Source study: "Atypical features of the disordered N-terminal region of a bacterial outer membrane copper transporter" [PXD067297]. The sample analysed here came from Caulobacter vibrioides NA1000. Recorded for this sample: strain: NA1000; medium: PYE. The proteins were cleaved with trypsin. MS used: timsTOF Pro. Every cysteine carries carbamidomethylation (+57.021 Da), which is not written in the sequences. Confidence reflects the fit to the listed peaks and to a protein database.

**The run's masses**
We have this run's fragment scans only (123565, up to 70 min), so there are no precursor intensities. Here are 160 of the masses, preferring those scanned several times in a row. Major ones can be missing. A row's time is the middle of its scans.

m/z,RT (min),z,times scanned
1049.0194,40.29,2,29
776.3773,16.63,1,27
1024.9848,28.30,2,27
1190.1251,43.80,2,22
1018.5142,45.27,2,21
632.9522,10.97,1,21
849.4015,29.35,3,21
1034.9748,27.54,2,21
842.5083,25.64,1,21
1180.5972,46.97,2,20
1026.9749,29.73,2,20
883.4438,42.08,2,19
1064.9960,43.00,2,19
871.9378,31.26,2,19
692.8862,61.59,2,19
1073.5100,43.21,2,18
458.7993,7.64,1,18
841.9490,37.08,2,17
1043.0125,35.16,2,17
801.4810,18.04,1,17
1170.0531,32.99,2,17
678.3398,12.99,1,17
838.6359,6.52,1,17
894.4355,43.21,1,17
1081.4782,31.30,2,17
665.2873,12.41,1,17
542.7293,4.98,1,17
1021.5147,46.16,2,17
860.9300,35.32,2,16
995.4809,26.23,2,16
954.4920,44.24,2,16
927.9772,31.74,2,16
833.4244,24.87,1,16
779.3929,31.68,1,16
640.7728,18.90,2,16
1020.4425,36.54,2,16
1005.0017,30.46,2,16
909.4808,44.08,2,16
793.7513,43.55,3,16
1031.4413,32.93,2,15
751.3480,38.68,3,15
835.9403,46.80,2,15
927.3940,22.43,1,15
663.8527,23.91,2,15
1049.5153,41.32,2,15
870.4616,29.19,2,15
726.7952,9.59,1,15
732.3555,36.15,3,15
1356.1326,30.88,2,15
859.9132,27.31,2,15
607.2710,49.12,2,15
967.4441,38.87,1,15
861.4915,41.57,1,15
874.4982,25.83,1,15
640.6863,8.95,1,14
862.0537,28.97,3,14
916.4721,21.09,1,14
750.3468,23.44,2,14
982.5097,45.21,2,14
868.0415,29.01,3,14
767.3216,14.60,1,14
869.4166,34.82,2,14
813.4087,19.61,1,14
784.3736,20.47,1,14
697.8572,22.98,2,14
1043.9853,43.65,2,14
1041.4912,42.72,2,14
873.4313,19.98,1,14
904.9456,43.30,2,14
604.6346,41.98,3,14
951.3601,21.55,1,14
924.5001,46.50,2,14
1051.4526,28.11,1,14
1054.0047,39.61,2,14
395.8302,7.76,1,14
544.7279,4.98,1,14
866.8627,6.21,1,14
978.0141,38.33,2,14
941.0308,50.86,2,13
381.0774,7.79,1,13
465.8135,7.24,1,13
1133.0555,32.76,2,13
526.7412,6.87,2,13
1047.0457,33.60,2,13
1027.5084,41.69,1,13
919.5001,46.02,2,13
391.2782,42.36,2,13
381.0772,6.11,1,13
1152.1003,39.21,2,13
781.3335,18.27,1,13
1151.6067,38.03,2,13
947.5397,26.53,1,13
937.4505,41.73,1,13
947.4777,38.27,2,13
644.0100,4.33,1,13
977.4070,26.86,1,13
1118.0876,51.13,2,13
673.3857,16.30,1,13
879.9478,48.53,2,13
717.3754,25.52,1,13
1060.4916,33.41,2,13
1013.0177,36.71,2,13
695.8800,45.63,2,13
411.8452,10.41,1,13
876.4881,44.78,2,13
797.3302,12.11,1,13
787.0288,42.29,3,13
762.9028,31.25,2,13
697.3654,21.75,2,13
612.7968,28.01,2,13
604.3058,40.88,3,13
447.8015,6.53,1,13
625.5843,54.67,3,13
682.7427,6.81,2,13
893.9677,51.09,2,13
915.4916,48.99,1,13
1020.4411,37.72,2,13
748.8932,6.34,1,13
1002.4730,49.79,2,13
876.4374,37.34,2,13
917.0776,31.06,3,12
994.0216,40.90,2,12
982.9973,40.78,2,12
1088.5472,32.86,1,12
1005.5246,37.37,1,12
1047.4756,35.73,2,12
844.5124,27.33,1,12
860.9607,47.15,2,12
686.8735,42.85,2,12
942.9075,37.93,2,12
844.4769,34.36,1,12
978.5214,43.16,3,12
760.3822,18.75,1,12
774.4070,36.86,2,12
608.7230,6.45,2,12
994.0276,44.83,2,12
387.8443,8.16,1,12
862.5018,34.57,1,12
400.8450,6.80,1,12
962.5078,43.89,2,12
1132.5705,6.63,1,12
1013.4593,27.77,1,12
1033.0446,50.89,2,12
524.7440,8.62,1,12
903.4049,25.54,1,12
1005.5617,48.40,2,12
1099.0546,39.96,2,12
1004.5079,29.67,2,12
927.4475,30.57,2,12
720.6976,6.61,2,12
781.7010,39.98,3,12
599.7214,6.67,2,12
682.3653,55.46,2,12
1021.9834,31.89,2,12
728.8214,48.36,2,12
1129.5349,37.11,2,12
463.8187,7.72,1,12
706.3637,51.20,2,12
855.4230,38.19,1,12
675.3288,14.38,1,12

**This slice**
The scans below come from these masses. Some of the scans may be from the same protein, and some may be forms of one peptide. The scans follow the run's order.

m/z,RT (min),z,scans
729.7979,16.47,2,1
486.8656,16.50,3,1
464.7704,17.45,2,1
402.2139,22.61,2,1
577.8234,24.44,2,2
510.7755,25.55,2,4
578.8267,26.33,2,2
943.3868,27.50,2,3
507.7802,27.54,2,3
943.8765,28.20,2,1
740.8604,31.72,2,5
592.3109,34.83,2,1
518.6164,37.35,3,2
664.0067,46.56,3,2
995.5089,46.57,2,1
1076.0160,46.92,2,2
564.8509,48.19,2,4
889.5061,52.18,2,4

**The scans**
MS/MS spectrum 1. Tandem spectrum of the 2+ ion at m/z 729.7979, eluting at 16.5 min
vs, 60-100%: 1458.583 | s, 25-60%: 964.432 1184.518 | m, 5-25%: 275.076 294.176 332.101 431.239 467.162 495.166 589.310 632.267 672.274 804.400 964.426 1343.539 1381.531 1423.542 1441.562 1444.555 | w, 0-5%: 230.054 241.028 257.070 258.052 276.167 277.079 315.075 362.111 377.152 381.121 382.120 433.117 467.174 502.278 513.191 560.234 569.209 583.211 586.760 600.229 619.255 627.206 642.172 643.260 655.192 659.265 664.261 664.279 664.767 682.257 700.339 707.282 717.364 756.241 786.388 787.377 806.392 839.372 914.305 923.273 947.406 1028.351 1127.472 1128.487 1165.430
Ion assignments:
- b2-H2O, 257.07
- b2-NH3, 258.05
- b2, 275.08
- y2, 294.18
- b3-NH3, 315.08
- b3, 332.10
- int(CGY), 381.12
- y3, 431.24
- b4, 495.17
- y4, 502.28
- b10^2+, 583.21
- y5, 589.31
- b5, 655.19
- y11-NH3^2+, 664.26
- y6-NH3, 700.34
- y6, 717.36
- y7-H2O, 786.39
- y7-NH3, 787.38
- y7, 804.40
- y8-NH3, 947.41
- y8, 964.43
- b9, 1028.35
- y9, 1127.47
- b10, 1165.43
- y10, 1184.52
- precursor, 1458.58
Best match: NCGYCSQSAHFK
P(correct): 0.99
From: Biotin synthase (bioB, B8H640)

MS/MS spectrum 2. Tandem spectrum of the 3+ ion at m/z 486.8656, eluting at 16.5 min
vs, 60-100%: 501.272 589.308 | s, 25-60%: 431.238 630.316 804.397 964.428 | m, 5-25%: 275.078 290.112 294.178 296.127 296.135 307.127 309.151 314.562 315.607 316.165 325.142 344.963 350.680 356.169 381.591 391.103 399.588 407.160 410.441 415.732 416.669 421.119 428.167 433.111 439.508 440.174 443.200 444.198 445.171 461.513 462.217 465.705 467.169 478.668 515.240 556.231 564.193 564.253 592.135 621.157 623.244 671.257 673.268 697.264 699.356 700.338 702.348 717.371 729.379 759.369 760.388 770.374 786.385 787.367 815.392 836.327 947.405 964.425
The same neutral mass as scan 1, at another charge and at about the same time. Recurring here: scan 1's b2, y2, y3, y5, y6, y7 and y8.
Ion assignments:
- b2, 275.08
- y2, 294.18
- int(SAH), 296.14
- y6-NH3^2+, 350.68
- int(AHF), 356.17
- y3, 431.24
- int(SAHF), 443.20
- y9^2+, 564.25
- y5, 589.31
- y6-H2O, 699.36
- y6-NH3, 700.34
- y6, 717.37
- y7-H2O, 786.39
- y7-NH3, 787.37
- y7, 804.40
- y8-NH3, 947.41
- y8, 964.43
Best match: NCGYCSQSAHFK
P(correct): 0.99
From: Biotin synthase (bioB, B8H640)

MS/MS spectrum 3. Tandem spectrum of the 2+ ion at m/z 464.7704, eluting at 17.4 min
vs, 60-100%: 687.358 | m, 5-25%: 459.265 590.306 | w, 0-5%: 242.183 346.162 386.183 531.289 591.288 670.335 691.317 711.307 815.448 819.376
Ion assignments:
- b2, 242.18
- y5, 459.27
- y6, 590.31
- y7-NH3, 670.34
- y7, 687.36
- y8, 815.45
Best match: LKPMGGAVR
P(correct): 0.99
From: Biotin synthase (bioB, B8H640)

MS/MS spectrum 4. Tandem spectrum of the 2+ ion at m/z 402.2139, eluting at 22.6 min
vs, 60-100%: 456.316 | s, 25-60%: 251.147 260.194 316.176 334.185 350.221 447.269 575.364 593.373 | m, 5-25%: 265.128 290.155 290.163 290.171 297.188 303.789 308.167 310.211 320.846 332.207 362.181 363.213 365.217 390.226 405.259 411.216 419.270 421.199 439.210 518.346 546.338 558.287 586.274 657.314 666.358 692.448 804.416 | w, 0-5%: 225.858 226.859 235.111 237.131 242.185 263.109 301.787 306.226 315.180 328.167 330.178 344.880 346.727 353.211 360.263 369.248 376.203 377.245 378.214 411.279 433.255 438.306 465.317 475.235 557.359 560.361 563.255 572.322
Ion assignments:
- b2, 251.15
- b3-H2O, 290.16
- b3, 308.17
- y3, 365.22
- a4, 411.22
- b4-H2O, 421.20
- b4, 439.21
- b5, 586.27
- b6, 657.31
- y6, 666.36
Best match: HLGMFAK
P(correct): 0.95
From: TetR-family transcriptional regulator (CCNA_02287, A0A0H3CA16)

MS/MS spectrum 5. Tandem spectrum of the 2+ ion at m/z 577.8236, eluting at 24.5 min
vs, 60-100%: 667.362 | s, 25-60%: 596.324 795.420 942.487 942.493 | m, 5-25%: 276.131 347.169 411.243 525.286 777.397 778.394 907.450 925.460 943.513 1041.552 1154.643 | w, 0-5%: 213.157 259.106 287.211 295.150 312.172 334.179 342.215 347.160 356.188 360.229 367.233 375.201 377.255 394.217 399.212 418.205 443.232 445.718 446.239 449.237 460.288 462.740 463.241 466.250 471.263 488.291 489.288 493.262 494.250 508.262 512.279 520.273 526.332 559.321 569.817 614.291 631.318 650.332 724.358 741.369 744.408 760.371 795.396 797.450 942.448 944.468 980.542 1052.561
Ion assignments:
- b2, 213.16
- int(FQ), 276.13
- y2-NH3, 295.15
- y2, 312.17
- y6^2+, 334.18
- b3-H2O, 342.22
- int(FQA), 347.17
- int(AANV), 356.19
- b3, 360.23
- int(VFQ), 375.20
- y3-NH3, 394.22
- y3, 411.24
- int(FQAA), 418.21
- int(VFQA), 446.24
- a4, 460.29
- y8-NH3^2+, 463.24
- b4-NH3, 471.26
- b4, 488.29
- y4-NH3, 508.26
- y4, 525.29
- b5, 559.32
- y5, 596.32
- y6-NH3, 650.33
- y6, 667.36
- b7, 744.41
- y7-NH3, 778.39
- y7, 795.42
- y8-NH3, 925.46
- y8, 942.49
- b9, 980.54
- y9, 1041.55
- precursor, 1154.64
Best match: LVFQAANVHR
P(correct): 0.99
From: Biotin synthase (bioB, B8H640)

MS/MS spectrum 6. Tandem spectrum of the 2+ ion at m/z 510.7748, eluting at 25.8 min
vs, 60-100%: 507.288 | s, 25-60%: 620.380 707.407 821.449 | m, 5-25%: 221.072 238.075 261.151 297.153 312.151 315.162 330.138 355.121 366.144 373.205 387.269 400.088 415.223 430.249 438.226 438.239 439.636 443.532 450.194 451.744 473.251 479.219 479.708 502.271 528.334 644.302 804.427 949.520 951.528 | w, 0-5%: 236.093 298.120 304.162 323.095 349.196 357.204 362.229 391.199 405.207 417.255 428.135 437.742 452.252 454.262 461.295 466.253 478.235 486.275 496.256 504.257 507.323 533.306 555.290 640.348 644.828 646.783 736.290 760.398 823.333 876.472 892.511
Ion assignments:
- y3, 261.15
- int(FVG), 304.16
- int(GANS), 330.14
- y9-H2O^2+, 437.74
- y9-NH3^2+, 438.24
- y10-H2O^2+, 466.25
- b6-H2O, 496.26
- precursor-NH3^2+, 502.27
- y5, 507.29
- y6, 620.38
- b7-NH3, 644.30
- y7, 707.41
- b8, 760.40
- y8-NH3, 804.43
- y8, 821.45
- y10, 949.52
Best match: AGANSIFVGGK
P(correct): 0.99
From: Biotin synthase (bioB, B8H640)

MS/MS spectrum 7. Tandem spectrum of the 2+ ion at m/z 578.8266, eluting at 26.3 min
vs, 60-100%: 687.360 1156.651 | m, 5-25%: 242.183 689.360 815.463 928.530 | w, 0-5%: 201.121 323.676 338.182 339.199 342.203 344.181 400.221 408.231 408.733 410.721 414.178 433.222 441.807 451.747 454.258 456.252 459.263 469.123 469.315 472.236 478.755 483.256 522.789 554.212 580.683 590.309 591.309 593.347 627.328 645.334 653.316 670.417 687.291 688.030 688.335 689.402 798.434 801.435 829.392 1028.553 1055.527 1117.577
Relative to scan 3, this peptide measures about 228.11 Da heavier. Recurring here: that scan's y5, y6, y7 and y8.
Ion assignments:
- a2, 201.12
- b3, 342.20
- y7^2+, 344.18
- y8^2+, 408.23
- int(PMGGA), 414.18
- y9-NH3^2+, 456.25
- y5, 459.26
- b10-NH3^2+, 483.26
- y6, 590.31
- y7, 687.36
- y8-NH3, 798.43
- y8, 815.46
- y9, 928.53
- precursor, 1156.65
Best match: LDLKPMGGAVR
P(correct): 0.99
From: Biotin synthase (bioB, B8H640)

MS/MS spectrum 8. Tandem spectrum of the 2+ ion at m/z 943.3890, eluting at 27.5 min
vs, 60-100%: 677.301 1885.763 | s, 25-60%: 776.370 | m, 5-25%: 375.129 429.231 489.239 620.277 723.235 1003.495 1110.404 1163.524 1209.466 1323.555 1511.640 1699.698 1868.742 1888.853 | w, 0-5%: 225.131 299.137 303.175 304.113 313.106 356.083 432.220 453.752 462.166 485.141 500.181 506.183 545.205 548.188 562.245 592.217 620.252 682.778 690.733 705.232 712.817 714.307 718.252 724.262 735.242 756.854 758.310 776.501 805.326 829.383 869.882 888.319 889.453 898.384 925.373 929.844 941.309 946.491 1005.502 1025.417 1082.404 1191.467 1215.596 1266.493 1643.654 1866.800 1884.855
Ion assignments:
- y2, 303.18
- b4, 375.13
- y3, 432.22
- b5, 462.17
- y4, 489.24
- b6-H2O, 545.21
- y5, 620.28
- y6, 677.30
- b7-H2O, 705.23
- y13^2+, 712.82
- b7, 723.24
- y7, 776.37
- y8, 889.45
- y9, 946.49
- y10, 1003.50
- a11, 1082.40
- b11, 1110.40
- y11, 1163.52
- b12-H2O, 1191.47
- b12, 1209.47
- b13, 1266.49
- y12, 1323.56
- y14, 1511.64
- y16, 1699.70
- precursor, 1885.76
Best match: DAGMSTCCGGIVGMGEQR
P(correct): 0.99
From: Biotin synthase (bioB, B8H640)

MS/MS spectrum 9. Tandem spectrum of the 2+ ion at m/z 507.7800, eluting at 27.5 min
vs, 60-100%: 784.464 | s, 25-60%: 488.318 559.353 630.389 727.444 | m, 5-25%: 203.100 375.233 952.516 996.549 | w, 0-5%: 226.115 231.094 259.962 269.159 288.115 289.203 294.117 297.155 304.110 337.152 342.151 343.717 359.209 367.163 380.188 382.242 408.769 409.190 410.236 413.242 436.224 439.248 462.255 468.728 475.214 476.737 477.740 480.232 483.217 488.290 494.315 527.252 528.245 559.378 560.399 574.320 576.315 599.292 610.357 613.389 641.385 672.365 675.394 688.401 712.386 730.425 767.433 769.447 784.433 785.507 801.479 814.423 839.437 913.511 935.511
Ion assignments:
- a2, 203.10
- int(GPA), 226.12
- b2, 231.09
- b3, 288.12
- int(GPAA), 297.16
- b4-H2O, 367.16
- y3, 375.23
- y4, 488.32
- b6, 527.25
- y5, 559.35
- y6, 630.39
- y7, 727.44
- y8-NH3, 767.43
- y8, 784.46
- y9, 913.51
Best match: TEGPAALSLR
P(correct): 0.99
From: TetR-family transcriptional regulator (CCNA_02287, A0A0H3CA16)

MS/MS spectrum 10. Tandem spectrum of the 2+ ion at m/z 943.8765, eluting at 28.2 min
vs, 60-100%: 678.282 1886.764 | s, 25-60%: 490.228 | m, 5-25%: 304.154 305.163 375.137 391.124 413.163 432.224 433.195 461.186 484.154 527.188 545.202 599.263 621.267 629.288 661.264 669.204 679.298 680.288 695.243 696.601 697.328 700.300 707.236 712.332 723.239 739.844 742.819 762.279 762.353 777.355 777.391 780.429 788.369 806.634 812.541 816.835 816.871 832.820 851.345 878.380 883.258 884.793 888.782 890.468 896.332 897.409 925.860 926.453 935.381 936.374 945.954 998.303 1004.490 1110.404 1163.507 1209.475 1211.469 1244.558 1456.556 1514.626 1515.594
Relative to scan 8, the neutral mass is about 0.97 Da heavier. Shared peaks include that scan's b4, b7, b11 and b12. Shifted by that mass: that scan's y5 to 621.27, y6 to 678.28, y7 to 777.36, y10 to 1004.49.
Ion assignments:
- b4, 375.14
- y4, 490.23
- b6-H2O, 545.20
- y5, 621.27
- y6-NH3, 661.26
- y6, 678.28
- b7, 723.24
- y7, 777.36
- b8, 883.26
- precursor-NH3^2+, 935.38
- y10, 1004.49
- b11, 1110.40
- b12, 1209.48
- precursor, 1886.76
Best match: DAGMSTCCGGIVGMGEQ[Deamidated]R
P(correct): 0.80
Could also be: anything else (prob. 0.20)
From: Biotin synthase (bioB, B8H640), if the peptide is right

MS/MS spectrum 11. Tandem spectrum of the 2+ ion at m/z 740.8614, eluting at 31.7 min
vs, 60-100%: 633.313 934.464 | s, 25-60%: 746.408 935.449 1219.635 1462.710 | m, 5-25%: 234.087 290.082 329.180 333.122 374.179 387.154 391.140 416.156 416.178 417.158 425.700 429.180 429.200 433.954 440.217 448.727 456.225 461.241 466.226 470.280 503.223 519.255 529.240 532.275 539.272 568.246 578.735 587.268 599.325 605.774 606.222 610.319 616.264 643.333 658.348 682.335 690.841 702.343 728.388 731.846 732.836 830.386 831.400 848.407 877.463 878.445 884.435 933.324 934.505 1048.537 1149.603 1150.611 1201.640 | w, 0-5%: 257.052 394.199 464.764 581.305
Ion assignments:
- a2, 234.09
- y3-NH3, 329.18
- b3, 333.12
- b4-H2O, 416.16
- int(TADQ), 416.18
- y4, 461.24
- b5-H2O, 529.24
- y5, 532.28
- y12^2+, 610.32
- y6, 633.31
- y7-H2O, 728.39
- precursor-H2O^2+, 731.85
- y7, 746.41
- b8-H2O, 830.39
- b8, 848.41
- y9, 934.46
- y12-H2O, 1201.64
- y12, 1219.64
Best match: TCATLGMLTADQAK
P(correct): 0.99
From: Biotin synthase (bioB, B8H640)

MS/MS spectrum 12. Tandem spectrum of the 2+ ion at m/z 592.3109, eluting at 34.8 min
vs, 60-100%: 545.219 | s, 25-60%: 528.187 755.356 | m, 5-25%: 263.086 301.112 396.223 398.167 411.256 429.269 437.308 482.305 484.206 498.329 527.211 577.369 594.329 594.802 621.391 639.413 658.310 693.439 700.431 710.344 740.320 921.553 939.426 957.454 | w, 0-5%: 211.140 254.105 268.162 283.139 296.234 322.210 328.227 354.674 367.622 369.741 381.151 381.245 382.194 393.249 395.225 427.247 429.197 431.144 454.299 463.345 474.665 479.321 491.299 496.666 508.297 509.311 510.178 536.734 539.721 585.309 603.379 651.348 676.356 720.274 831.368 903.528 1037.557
Ion assignments:
- y2, 263.09
- int(PGQ), 283.14
- b3, 328.23
- int(LPGQ), 396.22
- int(PGQD), 398.17
- b4-H2O, 411.26
- b4, 429.27
- y4-NH3, 431.14
- y5-H2O, 527.21
- y5-NH3, 528.19
- y5, 545.22
- b6-H2O, 621.39
- b6, 639.41
- y6, 658.31
- y7, 755.36
- b9-H2O, 903.53
- b9, 921.55
- y9-H2O, 939.43
- y9, 957.45
Best match: LLTTPLPGQDE
P(correct): 0.99
From: Biotin synthase (bioB, B8H640)

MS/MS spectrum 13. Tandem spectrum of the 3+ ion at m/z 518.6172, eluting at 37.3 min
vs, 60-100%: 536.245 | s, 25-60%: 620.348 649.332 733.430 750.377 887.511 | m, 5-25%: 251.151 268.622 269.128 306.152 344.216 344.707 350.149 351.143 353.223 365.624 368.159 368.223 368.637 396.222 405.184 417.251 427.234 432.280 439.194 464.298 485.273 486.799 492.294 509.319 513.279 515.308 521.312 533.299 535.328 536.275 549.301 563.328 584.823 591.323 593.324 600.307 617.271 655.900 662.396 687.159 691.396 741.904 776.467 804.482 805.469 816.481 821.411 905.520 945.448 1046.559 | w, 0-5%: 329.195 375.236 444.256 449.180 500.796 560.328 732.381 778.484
Ion assignments:
- int(LH), 251.15
- y5^2+, 268.62
- y3-H2O, 350.15
- y3, 368.16
- y4, 439.19
- b9-H2O^2+, 444.26
- a5, 464.30
- b5, 492.29
- b10-H2O^2+, 500.80
- y5, 536.25
- y11^2+, 600.31
- b6, 620.35
- y6, 649.33
- y7-H2O, 732.38
- b7, 733.43
- y14^2+, 741.90
- y7, 750.38
- b8, 804.48
- y8, 821.41
- b9-H2O, 887.51
- b9, 905.52
Best match: AGLLHQLATLPAHPD
P(correct): 0.99
From: Biotin synthase (bioB, B8H640)

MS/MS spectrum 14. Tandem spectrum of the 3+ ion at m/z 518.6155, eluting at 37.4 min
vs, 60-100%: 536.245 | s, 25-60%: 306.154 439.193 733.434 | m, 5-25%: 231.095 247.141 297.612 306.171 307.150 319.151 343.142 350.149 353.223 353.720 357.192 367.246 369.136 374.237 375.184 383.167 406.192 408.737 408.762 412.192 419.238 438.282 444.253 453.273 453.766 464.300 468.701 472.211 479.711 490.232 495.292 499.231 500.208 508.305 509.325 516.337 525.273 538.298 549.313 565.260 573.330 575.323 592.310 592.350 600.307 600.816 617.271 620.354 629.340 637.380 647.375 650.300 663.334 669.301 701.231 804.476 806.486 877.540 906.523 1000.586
The same precursor as scan 13 and at about the same time. Shared peaks include that scan's b6, b7, b8, y4, y5 and y11^2+.
Ion assignments:
- y2, 231.10
- int(PAH), 306.15
- y3-H2O, 350.15
- int(LPAH), 419.24
- y4, 439.19
- b9-H2O^2+, 444.25
- y5, 536.25
- y11^2+, 600.31
- b6, 620.35
- b7, 733.43
- b8, 804.48
- b10-H2O, 1000.59
Best match: AGLLHQLATLPAHPD
P(correct): 0.99
From: Biotin synthase (bioB, B8H640)

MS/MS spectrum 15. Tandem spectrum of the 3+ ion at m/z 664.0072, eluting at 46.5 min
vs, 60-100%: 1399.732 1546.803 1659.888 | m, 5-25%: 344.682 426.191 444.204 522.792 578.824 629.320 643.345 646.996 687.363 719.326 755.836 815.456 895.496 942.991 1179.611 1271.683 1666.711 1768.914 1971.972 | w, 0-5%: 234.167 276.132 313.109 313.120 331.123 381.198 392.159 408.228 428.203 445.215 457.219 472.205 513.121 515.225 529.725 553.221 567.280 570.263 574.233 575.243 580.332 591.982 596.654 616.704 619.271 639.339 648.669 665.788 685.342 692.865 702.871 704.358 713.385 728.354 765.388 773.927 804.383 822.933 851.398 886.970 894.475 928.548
Relative to scan 7, this peptide measures about 833.36 Da heavier. The peaks in common include scan 7's y7, y8, y8^2+ and y9.
Ion assignments:
- int(FQ), 276.13
- b3-H2O, 313.11
- b3, 331.12
- y8^2+, 408.23
- b4-H2O, 426.19
- b4, 444.20
- int(QDLD), 472.21
- y11^2+, 578.82
- y16^3+, 596.65
- y7, 687.36
- b6, 719.33
- y14-NH3^2+, 765.39
- y8, 815.46
- y16^2+, 894.48
- y9, 928.55
- y12, 1271.68
- y13, 1399.73
- y14, 1546.80
- y15, 1659.89
Best match: DSQLFQDLDLKPMGGAVR
P(correct): 0.99
From: Biotin synthase (bioB, B8H640)

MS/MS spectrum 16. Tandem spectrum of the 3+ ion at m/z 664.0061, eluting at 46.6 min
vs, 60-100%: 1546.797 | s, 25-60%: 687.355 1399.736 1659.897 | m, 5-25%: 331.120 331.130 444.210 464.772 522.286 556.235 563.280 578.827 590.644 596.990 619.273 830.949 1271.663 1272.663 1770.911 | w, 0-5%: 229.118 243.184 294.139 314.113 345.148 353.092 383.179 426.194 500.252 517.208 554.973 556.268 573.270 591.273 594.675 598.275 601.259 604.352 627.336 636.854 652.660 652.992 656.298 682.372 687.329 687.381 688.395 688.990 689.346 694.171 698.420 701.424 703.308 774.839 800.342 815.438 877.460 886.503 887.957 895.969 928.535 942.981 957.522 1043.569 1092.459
Same precursor as scan 15 and at about the same time. The peaks in common include that scan's b4, y7, y9, y11^2+, y12, y13, y14 and y15.
Ion assignments:
- int(DL), 229.12
- b3, 331.12
- b4-H2O, 426.19
- b4, 444.21
- y9^2+, 464.77
- y10^2+, 522.29
- a5, 563.28
- b5-H2O, 573.27
- y11^2+, 578.83
- b5, 591.27
- y12-H2O^2+, 627.34
- y7, 687.36
- y9, 928.54
- y10, 1043.57
- y12, 1271.66
- y12 13C, 1272.66
- y13, 1399.74
- y14, 1546.80
- y15, 1659.90
- y16-NH3, 1770.91
Best match: DSQLFQDLDLKPMGGAVR
P(correct): 0.90
From: Biotin synthase (bioB, B8H640)

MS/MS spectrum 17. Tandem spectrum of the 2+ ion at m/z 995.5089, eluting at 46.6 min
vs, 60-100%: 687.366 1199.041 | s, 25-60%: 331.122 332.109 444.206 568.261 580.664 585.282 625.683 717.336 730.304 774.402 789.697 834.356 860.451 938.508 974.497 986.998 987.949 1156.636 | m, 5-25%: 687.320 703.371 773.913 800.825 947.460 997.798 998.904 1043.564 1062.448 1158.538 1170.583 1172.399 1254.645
Same neutral mass as scan 15, at another charge and at about the same time. Recurring here: scan 15's b3, b4 and y7.
Ion assignments:
- b3, 331.12
- b4, 444.21
- y7, 687.37
- y14^2+, 773.91
- b7, 834.36
- b8, 947.46
- precursor-NH3^2+, 987.00
- y10, 1043.56
- y11, 1156.64
- b10-NH3, 1158.54
- y12-NH3, 1254.65
Best match: DSQLFQDLDLKPMGGAVR
P(correct): 0.70
Could also be: anything else (prob. 0.30)
From: Biotin synthase (bioB, B8H640), if the peptide is right

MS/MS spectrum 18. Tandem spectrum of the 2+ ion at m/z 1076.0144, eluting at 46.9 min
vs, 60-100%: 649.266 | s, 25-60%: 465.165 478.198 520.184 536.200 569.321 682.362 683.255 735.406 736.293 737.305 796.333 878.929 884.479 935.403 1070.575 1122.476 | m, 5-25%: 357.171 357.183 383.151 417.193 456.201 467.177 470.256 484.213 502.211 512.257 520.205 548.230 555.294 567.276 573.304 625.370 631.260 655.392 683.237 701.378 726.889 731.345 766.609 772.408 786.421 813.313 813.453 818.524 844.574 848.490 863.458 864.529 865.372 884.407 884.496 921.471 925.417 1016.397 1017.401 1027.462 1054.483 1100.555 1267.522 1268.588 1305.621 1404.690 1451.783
Ion assignments:
- b5-H2O, 512.26
- y5, 520.18
- b7-H2O, 682.36
- y6, 683.26
- y7, 796.33
- y8-H2O, 865.37
- b9, 884.50
- y13, 1267.52
- b16-NH3, 1451.78
Best match: VMPTTAVAIGQGAASLYADDAE
P(correct): 0.60
Could also be: anything else (prob. 0.40)
From: Pyrroline-5-carboxylate reductase (proC, A0A0H3C3Y5), if the peptide is right

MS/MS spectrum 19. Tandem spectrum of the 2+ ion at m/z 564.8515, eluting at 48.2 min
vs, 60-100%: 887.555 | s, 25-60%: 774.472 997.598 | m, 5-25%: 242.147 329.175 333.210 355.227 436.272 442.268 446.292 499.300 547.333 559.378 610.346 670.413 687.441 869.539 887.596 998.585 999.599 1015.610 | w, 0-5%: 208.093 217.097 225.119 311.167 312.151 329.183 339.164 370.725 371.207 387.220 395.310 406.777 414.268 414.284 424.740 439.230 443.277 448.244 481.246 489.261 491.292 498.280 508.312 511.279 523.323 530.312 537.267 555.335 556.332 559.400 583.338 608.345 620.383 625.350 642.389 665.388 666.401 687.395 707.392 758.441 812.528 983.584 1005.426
Ion assignments:
- b2, 242.15
- int(QLS), 329.18
- y3, 333.21
- a4, 414.27
- b4, 442.27
- y4, 446.29
- y9-H2O^2+, 499.30
- y9^2+, 508.31
- precursor-NH3^2+, 556.33
- y5, 559.38
- b6-H2O, 665.39
- y6-NH3, 670.41
- y6, 687.44
- y7, 774.47
- y8-H2O, 869.54
- y8, 887.56
- y9-H2O, 997.60
- y9-NH3, 998.59
- y9, 1015.61
Best match: IQLSQLLSVK
P(correct): 0.99
From: Biotin synthase (bioB, B8H640)

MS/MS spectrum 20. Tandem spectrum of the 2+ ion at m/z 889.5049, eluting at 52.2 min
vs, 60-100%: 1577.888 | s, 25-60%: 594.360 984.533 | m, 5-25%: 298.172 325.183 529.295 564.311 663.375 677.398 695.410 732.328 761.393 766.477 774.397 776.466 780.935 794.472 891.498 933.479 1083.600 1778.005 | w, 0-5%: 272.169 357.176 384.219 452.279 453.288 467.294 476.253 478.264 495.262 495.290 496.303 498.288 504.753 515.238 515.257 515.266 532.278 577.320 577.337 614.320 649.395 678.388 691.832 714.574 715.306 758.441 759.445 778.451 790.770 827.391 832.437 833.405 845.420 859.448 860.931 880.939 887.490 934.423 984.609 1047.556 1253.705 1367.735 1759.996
Ion assignments:
- b3, 298.17
- int(PIN), 325.18
- int(NGLV), 384.22
- int(PINGL), 495.29
- y5, 529.30
- b6-H2O, 564.31
- int(PINGLV), 594.36
- b7-H2O, 677.40
- b7-NH3, 678.39
- b7, 695.41
- a8, 766.48
- y8, 774.40
- b8-H2O, 776.47
- y16-NH3^2+, 780.94
- b8, 794.47
- y9, 887.49
- y10, 984.53
- y11, 1083.60
- y13, 1253.71
- y14, 1367.74
- y16, 1577.89
- precursor, 1778.01
Best match: SLPINGLVPISGTPLGDK
P(correct): 0.99
From: Biotin synthase (bioB, B8H640)

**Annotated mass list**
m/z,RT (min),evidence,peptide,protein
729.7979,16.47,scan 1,NCGYCSQSAHFK,bioB
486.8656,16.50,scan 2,NCGYCSQSAHFK,bioB
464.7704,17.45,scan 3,LKPMGGAVR,bioB
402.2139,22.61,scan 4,HLGMFAK,TetR-family transcriptional regulator (A0A0H3CA16)
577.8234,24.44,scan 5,LVFQAANVHR,bioB
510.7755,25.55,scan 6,AGANSIFVGGK,bioB
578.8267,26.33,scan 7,LDLKPMGGAVR,bioB
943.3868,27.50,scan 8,DAGMSTCCGGIVGMGEQR,bioB
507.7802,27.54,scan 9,TEGPAALSLR,TetR-family transcriptional regulator (A0A0H3CA16)
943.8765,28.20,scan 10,DAGMSTCCGGIVGMGEQ[Deamidated]R (uncertain),"bioB, if the peptide is right"
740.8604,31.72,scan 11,TCATLGMLTADQAK,bioB
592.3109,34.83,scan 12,LLTTPLPGQDE,bioB
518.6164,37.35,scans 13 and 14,AGLLHQLATLPAHPD,bioB
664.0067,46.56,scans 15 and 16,DSQLFQDLDLKPMGGAVR,bioB
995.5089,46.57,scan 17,DSQLFQDLDLKPMGGAVR (uncertain),"bioB, if the peptide is right"
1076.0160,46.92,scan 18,VMPTTAVAIGQGAASLYADDAE (uncertain),"proC, if the peptide is right"
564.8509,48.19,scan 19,IQLSQLLSVK,bioB
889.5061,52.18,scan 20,SLPINGLVPISGTPLGDK,bioB

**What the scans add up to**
- Scans 1, 2, 3, 5, 6, 7, 8, 11, 12, 13, 14, 15, 16, 19 and 20: 12 peptides of Biotin synthase (bioB, B8H640). These scans cover residues 28-37, 45-54, 61-72, 132-145, 187-204, 208-240 and 289-328 of its 341 residues. Scans 10 and 17 may belong here too.
- Scans 4 and 9: 2 peptides of TetR-family transcriptional regulator (CCNA_02287, A0A0H3CA16). These scans cover residues 30-39 and 196-202 of its 209 residues.